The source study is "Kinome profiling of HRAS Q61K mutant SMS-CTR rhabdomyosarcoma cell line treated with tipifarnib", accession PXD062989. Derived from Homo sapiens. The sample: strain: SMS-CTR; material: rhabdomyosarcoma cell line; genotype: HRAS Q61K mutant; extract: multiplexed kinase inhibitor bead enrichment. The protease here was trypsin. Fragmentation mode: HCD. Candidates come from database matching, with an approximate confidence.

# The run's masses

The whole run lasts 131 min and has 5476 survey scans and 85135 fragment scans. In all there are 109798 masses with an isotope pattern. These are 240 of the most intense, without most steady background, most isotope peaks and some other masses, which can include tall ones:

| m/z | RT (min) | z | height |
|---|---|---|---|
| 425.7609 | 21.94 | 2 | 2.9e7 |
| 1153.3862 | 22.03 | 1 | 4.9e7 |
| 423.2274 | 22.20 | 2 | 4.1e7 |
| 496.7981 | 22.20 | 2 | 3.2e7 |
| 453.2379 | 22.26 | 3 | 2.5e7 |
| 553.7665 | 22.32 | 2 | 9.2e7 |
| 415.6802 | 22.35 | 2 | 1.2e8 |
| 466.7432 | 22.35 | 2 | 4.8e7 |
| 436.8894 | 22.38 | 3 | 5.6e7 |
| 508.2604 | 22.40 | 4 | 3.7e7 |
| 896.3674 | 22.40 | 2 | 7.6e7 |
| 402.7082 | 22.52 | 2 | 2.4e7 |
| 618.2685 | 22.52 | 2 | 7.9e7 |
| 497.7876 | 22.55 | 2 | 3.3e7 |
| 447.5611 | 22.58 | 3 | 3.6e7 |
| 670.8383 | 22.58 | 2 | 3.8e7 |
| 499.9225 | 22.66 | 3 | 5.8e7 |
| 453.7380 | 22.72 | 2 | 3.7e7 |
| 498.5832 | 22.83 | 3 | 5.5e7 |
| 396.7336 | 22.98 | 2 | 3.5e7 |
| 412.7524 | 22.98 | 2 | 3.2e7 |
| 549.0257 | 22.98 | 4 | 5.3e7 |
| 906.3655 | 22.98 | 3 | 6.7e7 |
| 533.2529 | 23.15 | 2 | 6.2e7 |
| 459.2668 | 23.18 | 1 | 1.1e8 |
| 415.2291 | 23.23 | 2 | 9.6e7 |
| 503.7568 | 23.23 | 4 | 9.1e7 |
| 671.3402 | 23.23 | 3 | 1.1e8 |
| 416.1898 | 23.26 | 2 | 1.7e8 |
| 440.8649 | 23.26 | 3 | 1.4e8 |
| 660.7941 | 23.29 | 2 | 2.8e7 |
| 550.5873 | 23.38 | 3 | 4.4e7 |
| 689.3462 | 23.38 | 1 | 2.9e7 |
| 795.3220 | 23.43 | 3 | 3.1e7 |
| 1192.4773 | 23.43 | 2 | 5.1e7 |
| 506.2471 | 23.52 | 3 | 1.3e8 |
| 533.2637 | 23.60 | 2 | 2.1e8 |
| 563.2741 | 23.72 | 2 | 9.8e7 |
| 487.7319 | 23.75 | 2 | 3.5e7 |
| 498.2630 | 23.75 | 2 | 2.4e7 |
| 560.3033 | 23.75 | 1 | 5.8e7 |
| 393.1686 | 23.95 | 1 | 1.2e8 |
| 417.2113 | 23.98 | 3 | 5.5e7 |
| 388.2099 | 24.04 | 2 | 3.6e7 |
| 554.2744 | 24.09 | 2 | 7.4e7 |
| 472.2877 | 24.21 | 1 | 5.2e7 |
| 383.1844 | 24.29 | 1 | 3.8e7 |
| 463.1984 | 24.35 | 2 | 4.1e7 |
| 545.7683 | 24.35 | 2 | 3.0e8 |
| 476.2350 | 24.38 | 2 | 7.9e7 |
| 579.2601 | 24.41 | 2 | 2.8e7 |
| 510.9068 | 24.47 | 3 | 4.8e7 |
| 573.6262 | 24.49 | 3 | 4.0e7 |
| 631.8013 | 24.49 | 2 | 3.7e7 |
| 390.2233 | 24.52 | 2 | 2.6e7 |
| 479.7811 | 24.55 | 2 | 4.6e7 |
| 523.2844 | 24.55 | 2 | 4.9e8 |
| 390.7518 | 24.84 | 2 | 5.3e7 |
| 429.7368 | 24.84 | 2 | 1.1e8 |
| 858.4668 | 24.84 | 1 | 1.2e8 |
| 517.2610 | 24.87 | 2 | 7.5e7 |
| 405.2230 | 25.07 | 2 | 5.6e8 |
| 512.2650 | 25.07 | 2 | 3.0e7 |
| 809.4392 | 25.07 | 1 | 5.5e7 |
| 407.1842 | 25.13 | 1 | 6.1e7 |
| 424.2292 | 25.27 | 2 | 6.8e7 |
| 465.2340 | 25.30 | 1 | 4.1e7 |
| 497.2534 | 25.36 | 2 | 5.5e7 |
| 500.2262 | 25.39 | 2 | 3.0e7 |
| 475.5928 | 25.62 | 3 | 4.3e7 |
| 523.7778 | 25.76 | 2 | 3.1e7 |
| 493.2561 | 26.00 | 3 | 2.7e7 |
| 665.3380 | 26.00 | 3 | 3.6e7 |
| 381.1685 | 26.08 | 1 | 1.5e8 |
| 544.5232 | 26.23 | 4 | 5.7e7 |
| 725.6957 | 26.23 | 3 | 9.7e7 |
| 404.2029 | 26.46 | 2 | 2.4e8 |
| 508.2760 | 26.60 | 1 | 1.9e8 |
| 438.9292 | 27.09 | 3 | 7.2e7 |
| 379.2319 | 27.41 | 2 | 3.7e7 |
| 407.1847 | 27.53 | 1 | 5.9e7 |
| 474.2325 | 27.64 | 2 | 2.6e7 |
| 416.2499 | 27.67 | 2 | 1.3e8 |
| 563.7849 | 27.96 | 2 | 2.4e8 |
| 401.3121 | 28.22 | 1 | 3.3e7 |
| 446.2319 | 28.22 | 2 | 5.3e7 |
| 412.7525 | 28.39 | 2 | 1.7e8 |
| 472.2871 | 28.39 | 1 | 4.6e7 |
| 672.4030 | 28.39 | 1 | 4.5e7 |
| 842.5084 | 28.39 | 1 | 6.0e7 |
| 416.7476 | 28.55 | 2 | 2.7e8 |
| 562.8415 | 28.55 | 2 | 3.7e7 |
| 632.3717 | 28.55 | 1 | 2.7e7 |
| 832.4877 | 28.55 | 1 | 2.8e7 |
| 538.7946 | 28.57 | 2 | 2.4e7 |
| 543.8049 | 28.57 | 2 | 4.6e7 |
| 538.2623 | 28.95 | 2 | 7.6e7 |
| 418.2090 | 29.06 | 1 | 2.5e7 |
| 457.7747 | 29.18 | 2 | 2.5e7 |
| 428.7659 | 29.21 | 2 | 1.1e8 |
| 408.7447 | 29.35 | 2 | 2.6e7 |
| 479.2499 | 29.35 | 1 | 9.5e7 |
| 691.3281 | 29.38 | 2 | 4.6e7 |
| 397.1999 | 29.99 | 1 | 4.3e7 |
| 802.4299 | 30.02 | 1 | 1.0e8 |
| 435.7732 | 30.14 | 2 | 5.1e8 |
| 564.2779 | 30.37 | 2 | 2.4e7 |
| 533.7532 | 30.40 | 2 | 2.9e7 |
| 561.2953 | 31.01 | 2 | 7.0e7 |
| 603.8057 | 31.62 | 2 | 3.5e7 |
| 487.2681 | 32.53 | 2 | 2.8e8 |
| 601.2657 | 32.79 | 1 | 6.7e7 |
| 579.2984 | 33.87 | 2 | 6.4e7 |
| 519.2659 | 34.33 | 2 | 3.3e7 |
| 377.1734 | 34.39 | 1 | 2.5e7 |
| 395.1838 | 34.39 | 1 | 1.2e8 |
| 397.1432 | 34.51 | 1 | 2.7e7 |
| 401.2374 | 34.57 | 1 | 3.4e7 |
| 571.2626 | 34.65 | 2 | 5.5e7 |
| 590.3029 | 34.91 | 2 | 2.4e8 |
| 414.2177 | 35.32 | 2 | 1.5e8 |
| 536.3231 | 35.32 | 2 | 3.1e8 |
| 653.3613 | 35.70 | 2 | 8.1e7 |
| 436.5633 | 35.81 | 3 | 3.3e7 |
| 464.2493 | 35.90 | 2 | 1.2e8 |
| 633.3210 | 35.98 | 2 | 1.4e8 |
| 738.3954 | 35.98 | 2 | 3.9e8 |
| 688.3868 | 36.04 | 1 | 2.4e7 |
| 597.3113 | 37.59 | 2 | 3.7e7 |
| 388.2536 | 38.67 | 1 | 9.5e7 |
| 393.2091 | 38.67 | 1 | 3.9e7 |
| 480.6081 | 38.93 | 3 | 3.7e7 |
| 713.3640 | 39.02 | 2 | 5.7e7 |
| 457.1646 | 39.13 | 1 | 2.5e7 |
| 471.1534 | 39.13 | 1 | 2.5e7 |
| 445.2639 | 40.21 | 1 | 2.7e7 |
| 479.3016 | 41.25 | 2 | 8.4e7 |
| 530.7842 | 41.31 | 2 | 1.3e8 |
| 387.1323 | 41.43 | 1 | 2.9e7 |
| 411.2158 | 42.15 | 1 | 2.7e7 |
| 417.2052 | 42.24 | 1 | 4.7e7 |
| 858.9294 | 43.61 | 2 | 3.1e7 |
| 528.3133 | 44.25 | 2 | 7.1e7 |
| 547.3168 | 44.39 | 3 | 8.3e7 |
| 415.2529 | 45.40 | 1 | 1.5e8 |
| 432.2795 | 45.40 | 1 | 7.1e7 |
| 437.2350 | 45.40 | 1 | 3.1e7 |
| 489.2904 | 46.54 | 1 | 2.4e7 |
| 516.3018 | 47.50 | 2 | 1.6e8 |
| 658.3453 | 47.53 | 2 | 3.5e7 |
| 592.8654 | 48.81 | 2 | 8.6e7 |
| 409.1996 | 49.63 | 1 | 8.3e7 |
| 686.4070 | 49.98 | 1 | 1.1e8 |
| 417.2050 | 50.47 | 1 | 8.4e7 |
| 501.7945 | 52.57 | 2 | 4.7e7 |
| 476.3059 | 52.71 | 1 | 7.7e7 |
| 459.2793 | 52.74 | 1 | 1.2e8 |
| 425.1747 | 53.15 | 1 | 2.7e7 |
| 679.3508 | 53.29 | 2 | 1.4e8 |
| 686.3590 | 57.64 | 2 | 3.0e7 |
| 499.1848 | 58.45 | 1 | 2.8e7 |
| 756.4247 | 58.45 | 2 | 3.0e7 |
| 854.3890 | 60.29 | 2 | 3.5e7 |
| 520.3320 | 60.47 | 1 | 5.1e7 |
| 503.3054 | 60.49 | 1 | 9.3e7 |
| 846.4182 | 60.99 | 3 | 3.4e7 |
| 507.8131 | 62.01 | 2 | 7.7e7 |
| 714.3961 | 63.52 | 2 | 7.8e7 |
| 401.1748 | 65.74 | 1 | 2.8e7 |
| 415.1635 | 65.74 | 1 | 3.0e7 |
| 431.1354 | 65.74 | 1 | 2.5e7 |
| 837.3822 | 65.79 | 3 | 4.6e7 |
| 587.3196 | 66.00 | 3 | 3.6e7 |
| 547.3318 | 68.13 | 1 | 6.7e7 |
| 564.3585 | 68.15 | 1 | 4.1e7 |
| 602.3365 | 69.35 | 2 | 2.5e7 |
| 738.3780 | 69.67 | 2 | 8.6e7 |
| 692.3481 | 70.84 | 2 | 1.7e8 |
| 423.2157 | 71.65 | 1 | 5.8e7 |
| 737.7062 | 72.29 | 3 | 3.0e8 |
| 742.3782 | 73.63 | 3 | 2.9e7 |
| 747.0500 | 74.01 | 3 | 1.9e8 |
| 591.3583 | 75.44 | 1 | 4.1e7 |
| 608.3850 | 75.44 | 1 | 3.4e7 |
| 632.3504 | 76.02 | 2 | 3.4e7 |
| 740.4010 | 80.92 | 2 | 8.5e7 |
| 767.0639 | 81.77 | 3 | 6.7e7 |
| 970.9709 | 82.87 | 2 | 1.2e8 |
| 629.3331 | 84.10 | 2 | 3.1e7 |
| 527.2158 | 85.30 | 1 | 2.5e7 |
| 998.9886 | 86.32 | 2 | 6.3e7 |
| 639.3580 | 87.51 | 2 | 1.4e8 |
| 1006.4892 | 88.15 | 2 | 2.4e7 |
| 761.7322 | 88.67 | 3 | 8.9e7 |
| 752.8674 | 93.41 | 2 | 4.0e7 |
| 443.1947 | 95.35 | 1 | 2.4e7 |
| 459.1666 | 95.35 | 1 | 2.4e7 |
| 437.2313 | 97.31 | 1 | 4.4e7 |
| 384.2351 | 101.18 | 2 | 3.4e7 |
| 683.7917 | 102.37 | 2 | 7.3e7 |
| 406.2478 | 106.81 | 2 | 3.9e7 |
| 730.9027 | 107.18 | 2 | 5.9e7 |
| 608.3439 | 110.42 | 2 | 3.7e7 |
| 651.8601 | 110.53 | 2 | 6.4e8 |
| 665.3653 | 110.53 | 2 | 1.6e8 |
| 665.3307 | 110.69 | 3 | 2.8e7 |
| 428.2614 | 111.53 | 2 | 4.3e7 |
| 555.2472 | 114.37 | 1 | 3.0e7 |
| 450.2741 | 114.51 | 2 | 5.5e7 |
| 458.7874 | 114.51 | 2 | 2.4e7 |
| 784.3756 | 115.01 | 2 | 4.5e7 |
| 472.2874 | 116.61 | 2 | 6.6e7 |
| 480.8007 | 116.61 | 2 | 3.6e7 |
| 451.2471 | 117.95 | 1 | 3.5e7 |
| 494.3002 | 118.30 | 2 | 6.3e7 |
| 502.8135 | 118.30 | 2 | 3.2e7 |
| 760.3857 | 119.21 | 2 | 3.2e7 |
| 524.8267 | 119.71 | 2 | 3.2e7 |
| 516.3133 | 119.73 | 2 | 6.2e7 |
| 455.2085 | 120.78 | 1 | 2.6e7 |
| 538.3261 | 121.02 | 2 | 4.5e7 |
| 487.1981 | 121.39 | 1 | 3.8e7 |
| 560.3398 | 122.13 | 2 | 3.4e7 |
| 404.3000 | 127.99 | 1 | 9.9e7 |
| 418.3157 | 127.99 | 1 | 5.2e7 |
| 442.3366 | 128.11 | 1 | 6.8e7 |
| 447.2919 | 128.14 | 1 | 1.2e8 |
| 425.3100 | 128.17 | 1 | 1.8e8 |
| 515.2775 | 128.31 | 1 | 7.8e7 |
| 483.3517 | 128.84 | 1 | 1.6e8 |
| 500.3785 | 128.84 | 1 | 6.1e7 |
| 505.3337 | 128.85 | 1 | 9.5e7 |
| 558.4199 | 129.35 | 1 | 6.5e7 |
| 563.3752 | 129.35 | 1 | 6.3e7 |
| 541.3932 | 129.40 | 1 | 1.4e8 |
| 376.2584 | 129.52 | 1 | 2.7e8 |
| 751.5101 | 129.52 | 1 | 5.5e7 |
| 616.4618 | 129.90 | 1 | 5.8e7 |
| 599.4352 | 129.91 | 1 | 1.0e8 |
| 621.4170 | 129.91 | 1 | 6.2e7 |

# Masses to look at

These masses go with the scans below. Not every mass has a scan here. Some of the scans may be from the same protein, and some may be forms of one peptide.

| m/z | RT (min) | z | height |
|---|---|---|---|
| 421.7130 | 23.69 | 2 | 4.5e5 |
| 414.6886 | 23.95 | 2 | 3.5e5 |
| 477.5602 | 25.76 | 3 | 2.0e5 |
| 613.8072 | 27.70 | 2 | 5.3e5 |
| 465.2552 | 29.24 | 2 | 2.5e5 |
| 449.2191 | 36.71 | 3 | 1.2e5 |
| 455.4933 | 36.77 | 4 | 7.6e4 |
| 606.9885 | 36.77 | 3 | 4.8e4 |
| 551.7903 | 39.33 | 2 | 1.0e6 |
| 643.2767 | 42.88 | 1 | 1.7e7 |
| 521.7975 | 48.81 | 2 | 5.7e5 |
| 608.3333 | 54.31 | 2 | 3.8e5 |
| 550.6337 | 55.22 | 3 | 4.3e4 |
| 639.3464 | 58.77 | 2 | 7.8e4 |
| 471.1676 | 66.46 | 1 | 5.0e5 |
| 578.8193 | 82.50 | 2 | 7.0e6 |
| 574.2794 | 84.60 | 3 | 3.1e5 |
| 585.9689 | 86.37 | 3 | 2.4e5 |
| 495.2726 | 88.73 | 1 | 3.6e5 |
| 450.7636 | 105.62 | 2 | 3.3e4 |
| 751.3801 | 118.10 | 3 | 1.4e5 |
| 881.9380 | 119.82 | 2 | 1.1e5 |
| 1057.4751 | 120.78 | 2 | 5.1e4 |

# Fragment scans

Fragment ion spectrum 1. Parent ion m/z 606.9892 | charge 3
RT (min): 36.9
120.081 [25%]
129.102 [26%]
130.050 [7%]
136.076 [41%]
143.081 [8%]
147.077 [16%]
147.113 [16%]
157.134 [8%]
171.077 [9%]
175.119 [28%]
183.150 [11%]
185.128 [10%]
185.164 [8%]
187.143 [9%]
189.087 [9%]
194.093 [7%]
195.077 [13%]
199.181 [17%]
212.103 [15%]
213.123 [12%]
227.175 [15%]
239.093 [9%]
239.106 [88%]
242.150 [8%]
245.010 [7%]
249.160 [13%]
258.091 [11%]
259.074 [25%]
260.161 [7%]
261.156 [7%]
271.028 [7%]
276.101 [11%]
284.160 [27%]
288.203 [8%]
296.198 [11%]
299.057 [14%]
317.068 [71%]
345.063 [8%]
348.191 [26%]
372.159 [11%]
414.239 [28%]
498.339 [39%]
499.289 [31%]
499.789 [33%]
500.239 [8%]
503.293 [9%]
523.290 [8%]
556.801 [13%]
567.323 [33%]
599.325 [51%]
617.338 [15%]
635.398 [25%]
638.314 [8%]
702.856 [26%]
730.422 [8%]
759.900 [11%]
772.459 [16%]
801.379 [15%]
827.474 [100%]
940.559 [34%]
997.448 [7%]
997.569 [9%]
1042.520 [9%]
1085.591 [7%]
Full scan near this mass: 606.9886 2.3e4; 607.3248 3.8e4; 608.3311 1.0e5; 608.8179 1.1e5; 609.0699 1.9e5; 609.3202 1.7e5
Ranking: {"STIIYEDPQHHPLLR": "high, 99%"}
Protein: DDB1- and CUL4-associated factor 7 (DCAF7, P61962)
Peak labels:
136.076	imm Y
171.077	b2-H2O
175.119	y1
189.087	b2
284.160	b3-H2O
288.203	y2
498.339	y4
499.289	y8++
499.789	y8++ iso1
500.239	internal PQHH
556.801	y9++
635.398	y5
702.856	y11++
772.459	y6
997.569	y8

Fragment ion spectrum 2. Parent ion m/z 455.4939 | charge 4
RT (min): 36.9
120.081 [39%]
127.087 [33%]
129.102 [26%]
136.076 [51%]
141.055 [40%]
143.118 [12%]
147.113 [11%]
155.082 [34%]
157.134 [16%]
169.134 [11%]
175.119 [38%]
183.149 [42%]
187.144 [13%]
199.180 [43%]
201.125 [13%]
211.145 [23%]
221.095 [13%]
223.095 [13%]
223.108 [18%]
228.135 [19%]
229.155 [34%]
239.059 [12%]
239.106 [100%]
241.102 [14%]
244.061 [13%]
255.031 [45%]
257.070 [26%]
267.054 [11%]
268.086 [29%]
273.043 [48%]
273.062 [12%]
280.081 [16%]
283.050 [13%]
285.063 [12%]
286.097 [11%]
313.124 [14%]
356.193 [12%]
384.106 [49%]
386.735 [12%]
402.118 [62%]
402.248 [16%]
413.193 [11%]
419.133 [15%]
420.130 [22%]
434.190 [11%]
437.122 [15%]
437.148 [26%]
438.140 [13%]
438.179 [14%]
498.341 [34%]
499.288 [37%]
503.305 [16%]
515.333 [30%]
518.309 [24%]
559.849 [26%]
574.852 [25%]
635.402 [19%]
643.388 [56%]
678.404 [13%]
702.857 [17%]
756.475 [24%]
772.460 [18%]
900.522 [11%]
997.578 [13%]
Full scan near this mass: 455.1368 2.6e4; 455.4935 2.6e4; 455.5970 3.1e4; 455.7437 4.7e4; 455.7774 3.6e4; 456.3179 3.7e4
The same neutral mass as scan 1, at another charge and at about the same time. Recurring here: scan 1's y1, y4, y5, y6, y8, y8++ and y11++.
Ranking: {"STIIYEDPQHHPLLR": "high, 98%"}
Protein: DDB1- and CUL4-associated factor 7 (DCAF7, P61962)
Peak labels:
136.076	imm Y
175.119	y1
386.735	y6++
498.341	y4
499.288	y8++
635.402	y5
702.857	y11++
772.460	y6
900.522	y7
997.578	y8

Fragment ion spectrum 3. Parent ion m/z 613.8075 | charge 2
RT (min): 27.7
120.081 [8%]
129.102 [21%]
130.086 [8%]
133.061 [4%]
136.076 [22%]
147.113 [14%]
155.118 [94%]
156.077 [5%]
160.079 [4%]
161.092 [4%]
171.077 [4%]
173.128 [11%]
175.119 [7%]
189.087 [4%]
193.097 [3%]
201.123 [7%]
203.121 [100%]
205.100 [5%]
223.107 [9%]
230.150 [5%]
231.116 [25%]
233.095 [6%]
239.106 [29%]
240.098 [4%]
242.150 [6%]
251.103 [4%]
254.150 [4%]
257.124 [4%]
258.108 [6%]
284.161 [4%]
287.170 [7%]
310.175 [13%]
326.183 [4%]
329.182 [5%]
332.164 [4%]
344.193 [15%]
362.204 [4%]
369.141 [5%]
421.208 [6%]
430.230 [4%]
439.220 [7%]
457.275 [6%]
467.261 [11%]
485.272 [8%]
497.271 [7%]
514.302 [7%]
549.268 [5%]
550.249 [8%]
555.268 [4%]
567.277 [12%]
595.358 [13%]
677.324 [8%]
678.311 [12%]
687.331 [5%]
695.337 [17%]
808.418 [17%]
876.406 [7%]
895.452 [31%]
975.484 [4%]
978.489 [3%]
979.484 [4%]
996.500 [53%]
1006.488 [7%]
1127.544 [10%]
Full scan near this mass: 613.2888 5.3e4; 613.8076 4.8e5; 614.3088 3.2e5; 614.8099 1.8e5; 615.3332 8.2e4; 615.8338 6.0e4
Ranking: {"VMTSLQQEYK": "high, 99%"}
Protein: Focal adhesion kinase 1 (PTK2, Q05397)
Peak labels:
129.102	y1-H2O
130.086	y1-NH3
136.076	imm Y
147.113	y1
161.092	internal TS-CO
171.077	internal TS-H2O
173.128	internal SL-CO
189.087	internal TS
201.123	internal SL
203.121	a2
205.100	internal MT-CO
231.116	b2
233.095	internal MT
240.098	internal QE-H2O
242.150	internal LQ
257.124	internal QQ
258.108	internal QE
310.175	y2
329.182	internal SLQ
332.164	b3
421.208	y3-H2O
430.230	internal TSLQ
439.220	y3
549.268	y4-H2O
550.249	y4-NH3
555.268	y9-H2O++
567.277	y4
677.324	y5-H2O
678.311	y5-NH3
695.337	y5
808.418	y6
895.452	y7
978.489	y8-H2O
996.500	y8
1127.544	y9

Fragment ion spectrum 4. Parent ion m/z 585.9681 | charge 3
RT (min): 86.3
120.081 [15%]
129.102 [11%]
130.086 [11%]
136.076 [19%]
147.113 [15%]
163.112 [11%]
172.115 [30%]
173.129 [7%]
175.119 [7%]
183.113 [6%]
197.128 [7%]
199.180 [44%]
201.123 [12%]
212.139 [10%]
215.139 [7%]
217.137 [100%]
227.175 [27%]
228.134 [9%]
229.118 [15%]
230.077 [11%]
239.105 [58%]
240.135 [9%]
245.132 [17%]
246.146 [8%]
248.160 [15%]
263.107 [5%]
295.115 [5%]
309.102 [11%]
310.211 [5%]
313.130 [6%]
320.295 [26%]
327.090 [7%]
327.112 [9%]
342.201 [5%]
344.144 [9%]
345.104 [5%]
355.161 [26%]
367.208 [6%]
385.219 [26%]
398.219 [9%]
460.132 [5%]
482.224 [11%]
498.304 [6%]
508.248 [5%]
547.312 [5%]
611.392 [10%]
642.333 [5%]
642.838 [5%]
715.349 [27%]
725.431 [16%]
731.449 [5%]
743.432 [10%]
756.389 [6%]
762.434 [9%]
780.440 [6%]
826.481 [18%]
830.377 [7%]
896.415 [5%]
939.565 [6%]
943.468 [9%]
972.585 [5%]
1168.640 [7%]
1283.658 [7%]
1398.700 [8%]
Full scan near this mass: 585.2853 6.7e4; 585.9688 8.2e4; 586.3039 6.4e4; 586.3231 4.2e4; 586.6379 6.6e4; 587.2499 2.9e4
Ranking: {"MILDDGGDLTNLIHTK": "high, 99%"}
Protein: Adenosylhomocysteinase (AHCY, P23526)
Peak labels:
129.102	y1-H2O
130.086	y1-NH3
147.113	y1
217.137	a2
230.077	internal DGG
245.132	b2
248.160	y2
342.201	internal ILD
344.144	internal LDD
345.104	internal DDGG
367.208	y3-H2O
385.219	y3
498.304	y4
611.392	y5
642.333	y12++
642.838	y12++ iso1
725.431	y6
756.389	y14++
826.481	y7
939.565	y8
1168.640	y11
1283.658	y12

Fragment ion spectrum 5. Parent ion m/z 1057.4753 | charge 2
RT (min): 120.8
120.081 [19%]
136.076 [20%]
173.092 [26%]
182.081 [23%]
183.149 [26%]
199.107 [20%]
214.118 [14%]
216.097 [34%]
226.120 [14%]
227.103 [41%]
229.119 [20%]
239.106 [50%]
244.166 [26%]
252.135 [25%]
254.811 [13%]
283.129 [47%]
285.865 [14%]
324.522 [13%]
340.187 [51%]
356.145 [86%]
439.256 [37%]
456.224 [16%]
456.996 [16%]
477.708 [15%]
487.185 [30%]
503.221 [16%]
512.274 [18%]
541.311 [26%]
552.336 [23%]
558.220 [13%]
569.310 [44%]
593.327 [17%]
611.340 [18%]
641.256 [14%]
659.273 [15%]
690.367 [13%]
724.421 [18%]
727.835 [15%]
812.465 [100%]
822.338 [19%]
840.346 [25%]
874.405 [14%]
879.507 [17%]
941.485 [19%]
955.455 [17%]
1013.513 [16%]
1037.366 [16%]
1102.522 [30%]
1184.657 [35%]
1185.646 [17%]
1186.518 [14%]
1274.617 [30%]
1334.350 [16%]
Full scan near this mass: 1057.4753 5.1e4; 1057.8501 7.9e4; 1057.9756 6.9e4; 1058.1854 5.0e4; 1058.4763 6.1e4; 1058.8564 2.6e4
Ranking: {"ATPIEVLC(cam)ENFPEEMATY": "fairly high, 90%"}
Protein: Casein kinase I isoform gamma-2 (CSNK1G2, P78368) (or a close relative)
Peak labels:
120.081	imm F
136.076	imm Y
173.092	b2
182.081	y1
252.135	b3-H2O
283.129	y2
340.187	internal PIE
356.145	internal PEE
439.256	internal PIEV
487.185	internal PEEM
512.274	b5
552.336	internal PIEVL
558.220	internal PEEMA
593.327	b6-H2O
611.340	b6
659.273	internal PEEMAT
724.421	b7
822.338	y7-H2O
840.346	y7
1274.617	b11

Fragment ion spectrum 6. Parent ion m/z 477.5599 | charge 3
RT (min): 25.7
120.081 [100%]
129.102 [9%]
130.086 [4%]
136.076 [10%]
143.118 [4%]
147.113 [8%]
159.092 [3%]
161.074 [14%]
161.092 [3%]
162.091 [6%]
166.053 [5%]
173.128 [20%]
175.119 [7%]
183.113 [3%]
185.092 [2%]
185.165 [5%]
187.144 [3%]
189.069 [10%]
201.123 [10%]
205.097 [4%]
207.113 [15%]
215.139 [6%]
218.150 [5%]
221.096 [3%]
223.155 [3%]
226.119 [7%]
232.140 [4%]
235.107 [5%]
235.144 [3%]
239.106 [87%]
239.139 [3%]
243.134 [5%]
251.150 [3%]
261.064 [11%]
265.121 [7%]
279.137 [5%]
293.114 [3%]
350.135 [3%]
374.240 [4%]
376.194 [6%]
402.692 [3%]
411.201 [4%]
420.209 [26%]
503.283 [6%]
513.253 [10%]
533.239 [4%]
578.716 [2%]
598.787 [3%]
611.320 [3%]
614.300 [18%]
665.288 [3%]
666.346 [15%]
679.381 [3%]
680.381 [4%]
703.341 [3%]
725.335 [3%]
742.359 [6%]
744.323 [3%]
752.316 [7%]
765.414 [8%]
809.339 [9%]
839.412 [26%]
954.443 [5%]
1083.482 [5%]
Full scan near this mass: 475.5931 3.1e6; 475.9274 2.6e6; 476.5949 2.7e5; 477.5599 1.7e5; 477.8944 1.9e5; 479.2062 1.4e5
Ranking: {"FSLEDPQTHSNR": "high, 99%"}
Protein: Heat shock protein HSP 90-beta (HSP90AB1, P08238)
Peak labels:
120.081	imm F
173.128	internal SL-CO
175.119	y1
183.113	internal SL-H2O
201.123	internal SL
207.113	a2
215.139	internal LE-CO
226.119	internal PQ
235.107	b2
243.134	internal LE
376.194	y3
411.201	y7-H2O++
420.209	y7++
513.253	y4
533.239	y9-H2O++
598.787	y10++
614.300	y5
725.335	y6-NH3
742.359	y6
839.412	y7
954.443	y8
1083.482	y9

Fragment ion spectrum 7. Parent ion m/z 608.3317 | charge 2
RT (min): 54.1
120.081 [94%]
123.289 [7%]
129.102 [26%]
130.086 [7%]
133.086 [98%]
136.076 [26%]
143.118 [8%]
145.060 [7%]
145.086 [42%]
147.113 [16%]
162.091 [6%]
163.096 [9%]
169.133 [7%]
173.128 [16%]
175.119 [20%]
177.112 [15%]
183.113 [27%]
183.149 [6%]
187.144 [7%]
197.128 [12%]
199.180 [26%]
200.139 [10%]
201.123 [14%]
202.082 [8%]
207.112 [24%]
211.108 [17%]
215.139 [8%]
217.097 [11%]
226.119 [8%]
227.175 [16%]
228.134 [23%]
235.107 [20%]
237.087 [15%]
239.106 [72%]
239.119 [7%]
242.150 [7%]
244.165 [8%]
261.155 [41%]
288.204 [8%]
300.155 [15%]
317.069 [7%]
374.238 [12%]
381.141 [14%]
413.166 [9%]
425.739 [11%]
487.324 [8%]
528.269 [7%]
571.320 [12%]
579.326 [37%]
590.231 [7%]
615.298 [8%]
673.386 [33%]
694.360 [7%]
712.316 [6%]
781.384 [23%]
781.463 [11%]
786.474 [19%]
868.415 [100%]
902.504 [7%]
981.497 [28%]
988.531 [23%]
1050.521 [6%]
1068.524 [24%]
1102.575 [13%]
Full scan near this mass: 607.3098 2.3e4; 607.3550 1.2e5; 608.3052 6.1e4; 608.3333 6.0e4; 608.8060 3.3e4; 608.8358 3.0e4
Ranking: {"LNSDLGELINK": "high, 99%"}
Protein: Focal adhesion kinase 1 (PTK2, Q05397)
Peak labels:
129.102	y1-H2O
130.086	y1-NH3
147.113	y1
200.139	a2
211.108	b2-NH3
228.134	b2
261.155	y2
374.238	y3
413.166	b4-NH3
487.324	y4
673.386	y6
712.316	b7-NH3
786.474	y7
988.531	y9
1102.575	y10

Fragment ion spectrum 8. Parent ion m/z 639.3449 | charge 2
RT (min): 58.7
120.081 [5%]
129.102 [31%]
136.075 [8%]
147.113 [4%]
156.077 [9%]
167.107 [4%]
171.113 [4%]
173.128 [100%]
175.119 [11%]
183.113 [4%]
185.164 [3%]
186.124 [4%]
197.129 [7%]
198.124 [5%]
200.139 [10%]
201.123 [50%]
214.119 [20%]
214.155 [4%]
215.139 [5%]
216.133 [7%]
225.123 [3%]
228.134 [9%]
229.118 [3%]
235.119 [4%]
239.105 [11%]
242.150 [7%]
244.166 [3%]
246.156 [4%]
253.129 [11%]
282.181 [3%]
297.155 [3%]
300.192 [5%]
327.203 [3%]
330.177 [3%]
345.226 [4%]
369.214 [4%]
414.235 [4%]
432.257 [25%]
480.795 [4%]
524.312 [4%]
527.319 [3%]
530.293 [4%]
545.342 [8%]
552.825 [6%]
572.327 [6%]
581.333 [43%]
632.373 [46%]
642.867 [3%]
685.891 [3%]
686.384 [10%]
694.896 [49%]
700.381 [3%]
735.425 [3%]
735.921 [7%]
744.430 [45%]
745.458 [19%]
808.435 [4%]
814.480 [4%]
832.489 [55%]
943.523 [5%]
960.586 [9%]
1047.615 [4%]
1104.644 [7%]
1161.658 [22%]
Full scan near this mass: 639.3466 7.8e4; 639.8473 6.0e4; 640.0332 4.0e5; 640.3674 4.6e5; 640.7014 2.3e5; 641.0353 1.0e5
Ranking: unknown

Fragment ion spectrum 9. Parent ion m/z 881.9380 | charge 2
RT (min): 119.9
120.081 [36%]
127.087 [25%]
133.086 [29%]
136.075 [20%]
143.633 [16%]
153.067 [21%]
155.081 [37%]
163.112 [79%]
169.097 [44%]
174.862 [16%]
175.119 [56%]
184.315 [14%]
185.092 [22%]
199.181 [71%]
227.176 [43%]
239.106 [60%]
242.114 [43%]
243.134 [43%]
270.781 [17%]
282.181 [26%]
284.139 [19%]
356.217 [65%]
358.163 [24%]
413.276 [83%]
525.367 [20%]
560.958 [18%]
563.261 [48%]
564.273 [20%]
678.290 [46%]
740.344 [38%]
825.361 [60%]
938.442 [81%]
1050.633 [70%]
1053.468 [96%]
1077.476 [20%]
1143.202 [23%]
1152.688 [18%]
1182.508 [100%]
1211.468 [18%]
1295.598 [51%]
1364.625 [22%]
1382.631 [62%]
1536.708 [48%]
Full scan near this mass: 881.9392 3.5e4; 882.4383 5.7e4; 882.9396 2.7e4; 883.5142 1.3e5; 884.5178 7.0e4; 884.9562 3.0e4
Ranking: {"LLGPSLEDLFDLC(cam)DR": "high, 99%"}
Protein: Casein kinase I isoform gamma-2 (CSNK1G2, P78368) (or a close relative)
Peak labels:
120.081	imm F
127.087	internal GP-CO
155.081	internal GP
175.119	y1
185.092	internal PS
199.181	a2
227.176	b2
242.114	internal GPS
243.134	internal LE
358.163	internal LED
563.261	y4
678.290	y5
740.344	y12++
825.361	y6
938.442	y7
1053.468	y8
1182.508	y9
1295.598	y10
1364.625	y11-H2O
1382.631	y11
1536.708	y13

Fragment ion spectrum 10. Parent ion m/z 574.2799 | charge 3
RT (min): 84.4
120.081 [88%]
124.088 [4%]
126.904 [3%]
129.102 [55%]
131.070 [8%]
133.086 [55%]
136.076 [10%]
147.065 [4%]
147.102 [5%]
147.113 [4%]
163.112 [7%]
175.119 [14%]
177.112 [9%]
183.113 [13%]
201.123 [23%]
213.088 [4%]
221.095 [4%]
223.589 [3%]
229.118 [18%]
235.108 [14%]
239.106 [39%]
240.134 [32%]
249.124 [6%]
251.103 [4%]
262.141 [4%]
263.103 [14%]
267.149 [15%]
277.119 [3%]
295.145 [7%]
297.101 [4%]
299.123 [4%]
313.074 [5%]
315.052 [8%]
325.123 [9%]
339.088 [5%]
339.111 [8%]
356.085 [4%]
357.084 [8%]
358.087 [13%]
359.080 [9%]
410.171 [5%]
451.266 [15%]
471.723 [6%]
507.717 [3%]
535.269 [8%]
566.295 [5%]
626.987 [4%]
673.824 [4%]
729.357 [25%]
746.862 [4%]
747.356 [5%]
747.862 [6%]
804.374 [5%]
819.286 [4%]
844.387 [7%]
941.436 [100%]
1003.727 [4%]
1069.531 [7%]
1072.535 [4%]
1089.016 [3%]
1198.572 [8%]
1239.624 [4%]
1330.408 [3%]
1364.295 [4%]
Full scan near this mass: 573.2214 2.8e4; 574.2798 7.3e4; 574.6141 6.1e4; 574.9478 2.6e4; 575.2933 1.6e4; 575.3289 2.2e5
Ranking: {"LDFFEKPDYDYLR": "high, 99%"}
Protein: Casein kinase I isoform gamma-2 (CSNK1G2, P78368) (or a close relative)
Peak labels:
120.081	imm F
136.076	imm Y
175.119	y1
201.123	a2
213.088	internal PD
229.118	b2
235.108	internal DF-CO
249.124	internal FE-CO
263.103	internal DF
267.149	internal FF-CO
277.119	internal FE
295.145	internal FF
410.171	internal DFF
451.266	y3
535.269	y8++
566.295	y4
729.357	y5
746.862	y11++
804.374	y12++
844.387	y6
941.436	y7
1069.531	y8
1198.572	y9

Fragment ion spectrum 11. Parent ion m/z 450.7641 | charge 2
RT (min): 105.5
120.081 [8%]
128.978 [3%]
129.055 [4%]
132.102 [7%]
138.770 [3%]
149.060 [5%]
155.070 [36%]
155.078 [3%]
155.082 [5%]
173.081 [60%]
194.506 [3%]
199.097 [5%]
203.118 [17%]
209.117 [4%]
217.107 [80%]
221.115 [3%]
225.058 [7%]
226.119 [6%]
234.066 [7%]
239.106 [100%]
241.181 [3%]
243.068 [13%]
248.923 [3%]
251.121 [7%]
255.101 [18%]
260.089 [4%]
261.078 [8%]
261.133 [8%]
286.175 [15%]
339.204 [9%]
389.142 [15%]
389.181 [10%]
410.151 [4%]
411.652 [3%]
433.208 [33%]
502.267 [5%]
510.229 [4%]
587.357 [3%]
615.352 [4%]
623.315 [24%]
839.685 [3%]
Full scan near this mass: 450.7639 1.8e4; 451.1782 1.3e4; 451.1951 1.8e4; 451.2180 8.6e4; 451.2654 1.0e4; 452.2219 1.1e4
Ranking: {"YPQLLPGI": "low, 55%", "none of these": "low, 45%"}
Protein: Adenosylhomocysteinase (AHCY, P23526), if the peptide is right
Peak labels:
132.102	y1
286.175	y3
389.181	b3
502.267	b4
587.357	a5
615.352	b5

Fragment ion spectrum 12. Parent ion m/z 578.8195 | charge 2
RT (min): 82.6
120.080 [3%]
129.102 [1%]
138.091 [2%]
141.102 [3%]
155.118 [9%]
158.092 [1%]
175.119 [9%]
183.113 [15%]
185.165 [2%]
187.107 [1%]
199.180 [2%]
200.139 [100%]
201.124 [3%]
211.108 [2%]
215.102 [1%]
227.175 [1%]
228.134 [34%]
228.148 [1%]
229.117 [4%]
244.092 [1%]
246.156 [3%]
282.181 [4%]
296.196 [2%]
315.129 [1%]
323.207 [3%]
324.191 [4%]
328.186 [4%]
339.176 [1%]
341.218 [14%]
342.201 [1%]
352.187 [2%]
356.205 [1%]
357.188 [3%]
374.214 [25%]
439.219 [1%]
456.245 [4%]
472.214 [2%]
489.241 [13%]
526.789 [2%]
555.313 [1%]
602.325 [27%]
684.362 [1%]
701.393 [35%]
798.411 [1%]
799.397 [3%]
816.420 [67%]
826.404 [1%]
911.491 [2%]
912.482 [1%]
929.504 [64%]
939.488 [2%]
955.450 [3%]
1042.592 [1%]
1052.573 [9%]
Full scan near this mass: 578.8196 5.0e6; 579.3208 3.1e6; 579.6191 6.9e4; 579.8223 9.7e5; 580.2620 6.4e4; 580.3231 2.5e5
Ranking: {"NLLDVIDQAR": "high, 99%"}
Protein: Focal adhesion kinase 1 (PTK2, Q05397)
Peak labels:
158.092	y1-NH3
175.119	y1
187.107	internal DV-CO
199.180	internal LL-CO
200.139	a2
201.124	internal LD-CO
211.108	b2-NH3
215.102	internal DV
227.175	internal LL
228.134	b2
229.117	internal LD
244.092	internal DQ
246.156	y2
315.129	internal DQA
323.207	b3-H2O
324.191	b3-NH3
328.186	internal LDV
341.218	b3
342.201	internal LLD
356.205	y3-H2O
357.188	y3-NH3
374.214	y3
439.219	b4-NH3
456.245	b4
472.214	y4-NH3
489.241	y4
555.313	b5
602.325	y5
684.362	y6-NH3
701.393	y6
798.411	y7-H2O
799.397	y7-NH3
816.420	y7
912.482	y8-NH3
929.504	y8
1042.592	y9

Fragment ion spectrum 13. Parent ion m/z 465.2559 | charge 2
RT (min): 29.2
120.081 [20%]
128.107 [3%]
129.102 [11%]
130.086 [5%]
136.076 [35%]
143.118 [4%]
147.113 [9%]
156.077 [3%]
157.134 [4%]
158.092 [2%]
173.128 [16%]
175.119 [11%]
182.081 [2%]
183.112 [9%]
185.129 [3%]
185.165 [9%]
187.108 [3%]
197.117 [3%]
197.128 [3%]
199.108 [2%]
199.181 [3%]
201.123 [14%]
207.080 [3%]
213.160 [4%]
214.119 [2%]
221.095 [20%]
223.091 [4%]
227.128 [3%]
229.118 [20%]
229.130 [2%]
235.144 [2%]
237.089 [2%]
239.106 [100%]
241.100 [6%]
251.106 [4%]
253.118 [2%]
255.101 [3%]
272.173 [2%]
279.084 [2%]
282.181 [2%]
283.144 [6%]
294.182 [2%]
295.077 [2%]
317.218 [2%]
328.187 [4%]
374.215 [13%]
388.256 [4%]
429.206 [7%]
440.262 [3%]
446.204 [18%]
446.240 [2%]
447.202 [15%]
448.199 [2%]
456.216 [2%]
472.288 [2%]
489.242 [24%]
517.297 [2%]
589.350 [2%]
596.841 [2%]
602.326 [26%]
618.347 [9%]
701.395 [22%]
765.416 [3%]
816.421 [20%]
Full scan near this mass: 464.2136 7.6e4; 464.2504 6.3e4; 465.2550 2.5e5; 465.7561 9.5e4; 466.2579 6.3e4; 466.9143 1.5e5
Compared with scan 12, this peptide measures about 227.13 Da lighter. Shared peaks include that scan's y1, y3, y4, y5, y6 and y7. Moved by the same mass: scan 12's b4 to 229.118 (b2 here), b5 to 328.187 (b3 here).
Ranking: {"LDVIDQAR": "high, 99%"}
Protein: Focal adhesion kinase 1 (PTK2, Q05397)
Peak labels:
158.092	y1-NH3
175.119	y1
201.123	a2
229.118	b2
229.130	y2-NH3
328.187	b3
374.215	y3
489.242	y4
602.326	y5
701.395	y6
816.421	y7

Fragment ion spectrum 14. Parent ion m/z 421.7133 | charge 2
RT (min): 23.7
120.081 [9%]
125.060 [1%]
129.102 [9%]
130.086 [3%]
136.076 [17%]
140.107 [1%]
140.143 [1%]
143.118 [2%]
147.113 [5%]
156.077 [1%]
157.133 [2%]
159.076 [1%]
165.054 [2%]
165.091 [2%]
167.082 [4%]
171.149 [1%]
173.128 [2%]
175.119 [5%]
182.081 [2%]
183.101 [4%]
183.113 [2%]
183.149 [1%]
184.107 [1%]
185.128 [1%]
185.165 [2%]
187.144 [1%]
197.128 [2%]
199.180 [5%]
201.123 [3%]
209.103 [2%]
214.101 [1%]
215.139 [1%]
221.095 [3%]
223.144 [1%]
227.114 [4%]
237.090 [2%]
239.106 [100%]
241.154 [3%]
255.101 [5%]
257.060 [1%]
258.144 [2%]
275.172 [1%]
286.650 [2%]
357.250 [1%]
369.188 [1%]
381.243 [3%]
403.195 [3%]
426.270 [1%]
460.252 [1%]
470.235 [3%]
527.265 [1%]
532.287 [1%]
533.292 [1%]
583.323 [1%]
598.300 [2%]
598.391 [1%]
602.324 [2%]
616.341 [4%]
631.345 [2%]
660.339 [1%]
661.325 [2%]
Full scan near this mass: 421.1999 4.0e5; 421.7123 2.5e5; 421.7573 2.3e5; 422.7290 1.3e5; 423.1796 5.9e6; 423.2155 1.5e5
Ranking: {"QMLTAAHA": "medium, 80%", "none of these": "very low, 20%"}
Protein: Focal adhesion kinase 1 (PTK2, Q05397), if the peptide is right
Peak labels:
209.103	y2-H2O
227.114	y2
369.188	y4
470.235	y5
527.265	b5-H2O
583.323	y6
598.300	b6-H2O

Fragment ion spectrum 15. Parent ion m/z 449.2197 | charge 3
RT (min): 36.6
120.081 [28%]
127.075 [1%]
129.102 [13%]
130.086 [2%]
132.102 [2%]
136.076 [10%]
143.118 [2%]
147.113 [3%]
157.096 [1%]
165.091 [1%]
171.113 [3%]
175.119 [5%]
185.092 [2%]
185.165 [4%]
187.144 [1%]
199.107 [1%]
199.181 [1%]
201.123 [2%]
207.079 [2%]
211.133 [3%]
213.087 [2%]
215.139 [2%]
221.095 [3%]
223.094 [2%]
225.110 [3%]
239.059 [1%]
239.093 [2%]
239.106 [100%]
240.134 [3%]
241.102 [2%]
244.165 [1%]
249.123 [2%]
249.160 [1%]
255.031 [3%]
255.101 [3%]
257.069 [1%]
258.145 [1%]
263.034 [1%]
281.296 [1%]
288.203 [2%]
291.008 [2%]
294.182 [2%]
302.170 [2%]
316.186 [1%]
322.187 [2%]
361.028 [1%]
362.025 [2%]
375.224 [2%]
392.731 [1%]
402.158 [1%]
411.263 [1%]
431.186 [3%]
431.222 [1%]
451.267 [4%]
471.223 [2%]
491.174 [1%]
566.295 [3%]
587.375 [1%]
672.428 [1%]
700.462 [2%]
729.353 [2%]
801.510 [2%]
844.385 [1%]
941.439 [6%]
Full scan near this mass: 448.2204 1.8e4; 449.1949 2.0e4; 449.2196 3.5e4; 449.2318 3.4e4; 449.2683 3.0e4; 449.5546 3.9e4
Against scan 10, the neutral mass is about 375.18 Da lighter. Recurring here: scan 10's y1, y3, y4, y5, y6 and y7.
Ranking: {"FEKPDYDYLR": "high, 98%"}
Protein: Casein kinase I isoform gamma-2 (CSNK1G2, P78368) (or a close relative)
Peak labels:
120.081	imm F
136.076	imm Y
175.119	y1
249.123	a2
288.203	y2
451.267	y3
471.223	y7++
566.295	y4
729.353	y5
844.385	y6
941.439	y7

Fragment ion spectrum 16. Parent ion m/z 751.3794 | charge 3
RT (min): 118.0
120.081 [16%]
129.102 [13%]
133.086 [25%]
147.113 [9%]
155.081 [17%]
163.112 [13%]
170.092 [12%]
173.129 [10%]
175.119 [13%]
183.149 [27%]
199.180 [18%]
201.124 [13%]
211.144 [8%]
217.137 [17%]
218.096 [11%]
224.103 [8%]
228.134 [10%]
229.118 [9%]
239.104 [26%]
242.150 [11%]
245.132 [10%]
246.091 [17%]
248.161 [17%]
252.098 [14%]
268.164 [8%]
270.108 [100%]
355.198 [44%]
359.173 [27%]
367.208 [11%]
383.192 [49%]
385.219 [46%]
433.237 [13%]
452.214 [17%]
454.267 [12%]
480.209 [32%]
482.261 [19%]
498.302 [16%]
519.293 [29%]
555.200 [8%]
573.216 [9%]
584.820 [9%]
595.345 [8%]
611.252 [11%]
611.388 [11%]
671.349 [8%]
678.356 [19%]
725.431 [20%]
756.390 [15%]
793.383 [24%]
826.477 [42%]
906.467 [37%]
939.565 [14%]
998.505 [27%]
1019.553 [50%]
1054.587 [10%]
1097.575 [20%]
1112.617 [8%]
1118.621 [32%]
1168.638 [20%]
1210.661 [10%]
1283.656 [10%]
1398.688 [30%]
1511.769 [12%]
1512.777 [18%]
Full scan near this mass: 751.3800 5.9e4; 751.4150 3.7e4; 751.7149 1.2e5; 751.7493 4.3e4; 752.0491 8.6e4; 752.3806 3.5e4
Relative to scan 4, the neutral mass is about 496.23 Da heavier. Shared peaks include that scan's y4, y5, y6, y7, y8, y11, y12 and y14++.
Ranking: {"DGPLNMILDDGGDLTNLIHTK": "high, 99%"}
Protein: Adenosylhomocysteinase (AHCY, P23526)
Peak labels:
129.102	y1-H2O
147.113	y1
155.081	internal GP
183.149	internal PL-CO
201.124	internal LD-CO
211.144	internal PL
217.137	internal MI-CO
218.096	internal NM-CO
228.134	internal LN
229.118	internal LD
245.132	internal MI
246.091	internal NM
248.161	y2
252.098	b3-H2O
268.164	internal GPL
270.108	b3
355.198	a4
359.173	internal LNM
367.208	y3-H2O
383.192	b4
385.219	y3
480.209	b5-NH3
498.302	y4
584.820	y11++
611.252	b6-NH3
611.388	y5
725.431	y6
756.390	y14++
826.477	y7
939.565	y8
1054.587	y9
1168.638	y11
1283.656	y12
1398.688	y13
1511.769	y14
1512.777	y14 iso1

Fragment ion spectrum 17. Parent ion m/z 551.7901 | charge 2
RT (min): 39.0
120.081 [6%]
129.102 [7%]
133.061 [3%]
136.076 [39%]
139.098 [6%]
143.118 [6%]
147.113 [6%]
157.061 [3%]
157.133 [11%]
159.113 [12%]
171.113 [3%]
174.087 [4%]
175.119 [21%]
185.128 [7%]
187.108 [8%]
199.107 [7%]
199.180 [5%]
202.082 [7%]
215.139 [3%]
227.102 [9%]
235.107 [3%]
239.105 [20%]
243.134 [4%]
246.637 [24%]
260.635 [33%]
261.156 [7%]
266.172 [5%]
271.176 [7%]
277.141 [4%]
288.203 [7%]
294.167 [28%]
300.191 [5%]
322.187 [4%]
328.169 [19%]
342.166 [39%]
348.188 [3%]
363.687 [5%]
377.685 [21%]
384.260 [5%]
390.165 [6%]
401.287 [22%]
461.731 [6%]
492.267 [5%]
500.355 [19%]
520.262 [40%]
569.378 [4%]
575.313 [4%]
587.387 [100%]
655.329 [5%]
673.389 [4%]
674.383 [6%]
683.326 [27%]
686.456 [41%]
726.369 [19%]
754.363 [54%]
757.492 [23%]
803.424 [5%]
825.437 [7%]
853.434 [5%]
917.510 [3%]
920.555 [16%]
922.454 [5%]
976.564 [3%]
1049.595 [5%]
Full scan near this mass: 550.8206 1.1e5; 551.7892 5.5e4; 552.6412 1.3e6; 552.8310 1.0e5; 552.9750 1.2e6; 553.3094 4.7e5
Ranking: {"NSDLGELINK": "low, 40%", "none of these": "low, 60%"}
Protein: Focal adhesion kinase 1 (PTK2, Q05397), if the peptide is right
Peak labels:
129.102	y1-H2O
147.113	y1
174.087	a2
202.082	b2
261.156	y2
673.389	y6

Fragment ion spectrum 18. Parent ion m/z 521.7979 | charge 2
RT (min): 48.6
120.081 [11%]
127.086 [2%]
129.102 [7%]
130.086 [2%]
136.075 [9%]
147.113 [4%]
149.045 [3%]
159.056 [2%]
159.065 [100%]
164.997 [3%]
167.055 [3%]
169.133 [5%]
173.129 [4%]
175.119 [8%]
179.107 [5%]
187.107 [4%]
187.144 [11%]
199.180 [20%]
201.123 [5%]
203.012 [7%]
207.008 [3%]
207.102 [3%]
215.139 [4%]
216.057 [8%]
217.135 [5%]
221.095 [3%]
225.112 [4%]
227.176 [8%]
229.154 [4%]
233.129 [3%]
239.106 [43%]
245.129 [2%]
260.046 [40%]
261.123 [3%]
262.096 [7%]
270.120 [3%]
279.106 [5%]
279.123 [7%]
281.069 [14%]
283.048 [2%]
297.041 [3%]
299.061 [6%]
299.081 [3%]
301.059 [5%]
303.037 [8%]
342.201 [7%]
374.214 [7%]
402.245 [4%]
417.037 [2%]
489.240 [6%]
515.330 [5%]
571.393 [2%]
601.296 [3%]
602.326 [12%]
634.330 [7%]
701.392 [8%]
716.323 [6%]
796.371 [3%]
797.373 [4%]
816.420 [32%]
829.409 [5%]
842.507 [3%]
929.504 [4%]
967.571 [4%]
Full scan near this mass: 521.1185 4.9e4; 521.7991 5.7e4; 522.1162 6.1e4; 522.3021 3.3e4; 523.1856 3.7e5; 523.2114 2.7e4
Compared with scan 13, the neutral mass is about 113.08 Da heavier. The peaks in common include that scan's y1, y3, y4, y5, y6 and y7. Shifted by that mass: that scan's b2 to 342.201 (b3 here).
Ranking: {"LLDVIDQAR": "high, 99%"}
Protein: Focal adhesion kinase 1 (PTK2, Q05397)
Peak labels:
175.119	y1
199.180	a2
227.176	b2
342.201	b3
374.214	y3
489.240	y4
602.326	y5
701.392	y6
816.420	y7
929.504	y8

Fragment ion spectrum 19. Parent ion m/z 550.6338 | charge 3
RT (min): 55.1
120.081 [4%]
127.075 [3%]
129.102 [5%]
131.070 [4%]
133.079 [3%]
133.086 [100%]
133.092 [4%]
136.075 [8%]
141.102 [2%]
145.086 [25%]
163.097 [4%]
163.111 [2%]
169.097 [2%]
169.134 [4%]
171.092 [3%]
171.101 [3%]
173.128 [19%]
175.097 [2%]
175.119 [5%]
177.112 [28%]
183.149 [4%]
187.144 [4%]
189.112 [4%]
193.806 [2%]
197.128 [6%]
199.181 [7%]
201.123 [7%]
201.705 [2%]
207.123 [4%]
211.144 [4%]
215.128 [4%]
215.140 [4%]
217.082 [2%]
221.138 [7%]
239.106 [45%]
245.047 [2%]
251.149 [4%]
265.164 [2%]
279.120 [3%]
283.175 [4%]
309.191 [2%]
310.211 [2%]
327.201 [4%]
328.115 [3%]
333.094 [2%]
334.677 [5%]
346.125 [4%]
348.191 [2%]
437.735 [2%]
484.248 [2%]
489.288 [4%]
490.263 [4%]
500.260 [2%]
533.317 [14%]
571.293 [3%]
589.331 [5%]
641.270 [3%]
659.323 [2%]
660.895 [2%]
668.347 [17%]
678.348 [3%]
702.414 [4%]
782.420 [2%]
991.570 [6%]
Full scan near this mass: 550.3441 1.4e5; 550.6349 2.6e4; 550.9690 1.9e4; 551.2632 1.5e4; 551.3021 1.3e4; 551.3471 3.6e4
Ranking: {"TVDETIPLLPASTHR": "medium, 75%", "none of these": "very low, 25%"}
Protein: Focal adhesion kinase 1 (PTK2, Q05397), if the peptide is right
Peak labels:
173.128	a2
175.119	y1
201.123	b2
334.677	y6++
500.260	y4
571.293	y5
659.323	b6
668.347	y6
991.570	y9

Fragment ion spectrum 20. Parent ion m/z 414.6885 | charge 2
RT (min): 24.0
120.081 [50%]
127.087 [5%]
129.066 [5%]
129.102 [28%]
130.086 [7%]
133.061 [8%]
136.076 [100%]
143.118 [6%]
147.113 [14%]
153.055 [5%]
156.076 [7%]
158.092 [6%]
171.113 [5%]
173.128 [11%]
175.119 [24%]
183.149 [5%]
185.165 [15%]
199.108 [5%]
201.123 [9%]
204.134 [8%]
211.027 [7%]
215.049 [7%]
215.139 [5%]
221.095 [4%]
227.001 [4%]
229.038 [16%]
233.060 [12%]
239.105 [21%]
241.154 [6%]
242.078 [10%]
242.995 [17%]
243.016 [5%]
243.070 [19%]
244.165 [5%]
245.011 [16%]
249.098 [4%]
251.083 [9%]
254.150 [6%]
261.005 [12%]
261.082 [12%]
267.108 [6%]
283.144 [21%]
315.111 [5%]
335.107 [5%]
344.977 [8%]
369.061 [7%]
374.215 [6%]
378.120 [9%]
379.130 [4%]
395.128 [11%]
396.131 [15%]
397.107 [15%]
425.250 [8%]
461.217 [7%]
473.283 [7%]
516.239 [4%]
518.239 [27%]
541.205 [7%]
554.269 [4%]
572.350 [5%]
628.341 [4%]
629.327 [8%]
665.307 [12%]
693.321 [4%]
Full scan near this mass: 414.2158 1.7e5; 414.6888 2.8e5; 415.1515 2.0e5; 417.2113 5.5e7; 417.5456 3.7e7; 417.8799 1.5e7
Ranking: {"YFGPC(cam)GK": "fairly high, 85%", "none of these": "very low, 15%"}
Protein: Casein kinase I isoform gamma-2 (CSNK1G2, P78368) (or a close relative)
Peak labels:
120.081	imm F
129.102	y1-H2O
130.086	y1-NH3
136.076	imm Y
147.113	y1
204.134	y2
283.144	a2
315.111	internal GPC(cam)
461.217	y4
518.239	y5
665.307	y6

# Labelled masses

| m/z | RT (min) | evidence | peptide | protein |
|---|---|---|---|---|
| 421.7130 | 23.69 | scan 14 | QMLTAAHA (uncertain) | PTK2, if the peptide is right |
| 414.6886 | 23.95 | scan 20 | YFGPC(cam)GK | CSNK1G2 (or a close relative) |
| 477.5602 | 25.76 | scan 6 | FSLEDPQTHSNR | HSP90AB1 |
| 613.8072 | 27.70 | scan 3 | VMTSLQQEYK | PTK2 |
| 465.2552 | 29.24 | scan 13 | LDVIDQAR | PTK2 |
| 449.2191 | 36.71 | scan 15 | FEKPDYDYLR | CSNK1G2 (or a close relative) |
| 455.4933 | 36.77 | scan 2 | STIIYEDPQHHPLLR | DCAF7 |
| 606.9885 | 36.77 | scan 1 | STIIYEDPQHHPLLR | DCAF7 |
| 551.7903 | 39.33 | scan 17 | NSDLGELINK (only a guess) | PTK2, if the peptide is right |
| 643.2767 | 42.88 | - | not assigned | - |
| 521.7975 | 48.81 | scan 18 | LLDVIDQAR | PTK2 |
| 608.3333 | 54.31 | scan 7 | LNSDLGELINK | PTK2 |
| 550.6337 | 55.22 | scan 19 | TVDETIPLLPASTHR (uncertain) | PTK2, if the peptide is right |
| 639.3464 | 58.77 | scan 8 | not assigned | - |
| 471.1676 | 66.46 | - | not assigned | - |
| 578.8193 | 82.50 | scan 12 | NLLDVIDQAR | PTK2 |
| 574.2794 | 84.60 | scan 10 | LDFFEKPDYDYLR | CSNK1G2 (or a close relative) |
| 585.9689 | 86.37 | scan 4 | MILDDGGDLTNLIHTK | AHCY |
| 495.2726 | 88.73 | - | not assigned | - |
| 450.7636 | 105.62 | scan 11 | YPQLLPGI (uncertain) | AHCY, if the peptide is right |
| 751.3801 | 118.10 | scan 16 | DGPLNMILDDGGDLTNLIHTK | AHCY |
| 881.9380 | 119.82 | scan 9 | LLGPSLEDLFDLC(cam)DR | CSNK1G2 (or a close relative) |
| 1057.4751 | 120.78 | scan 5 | ATPIEVLC(cam)ENFPEEMATY | CSNK1G2 (or a close relative) |

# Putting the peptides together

- Scans 3, 7, 12, 13 and 18: 5 peptides of Focal adhesion kinase 1 (PTK2, Q05397). These scans cover residues 990-1000, 1008-1017 and 1033-1042 of its 1052 residues. Scans 14, 17 and 19 may belong here too.
- Scans 4 and 16: 2 peptides of Adenosylhomocysteinase (AHCY, P23526). These scans cover residues 122-142 of its 432 residues. Scan 11 may belong here too.
- Scans 5, 9, 10, 15 and 20: 5 peptides of Casein kinase I isoform gamma-2 (CSNK1G2, P78368). These scans cover residues 107-113, 121-135, 273-290 and 297-309 of its 415 residues. Each could also come from a close relative.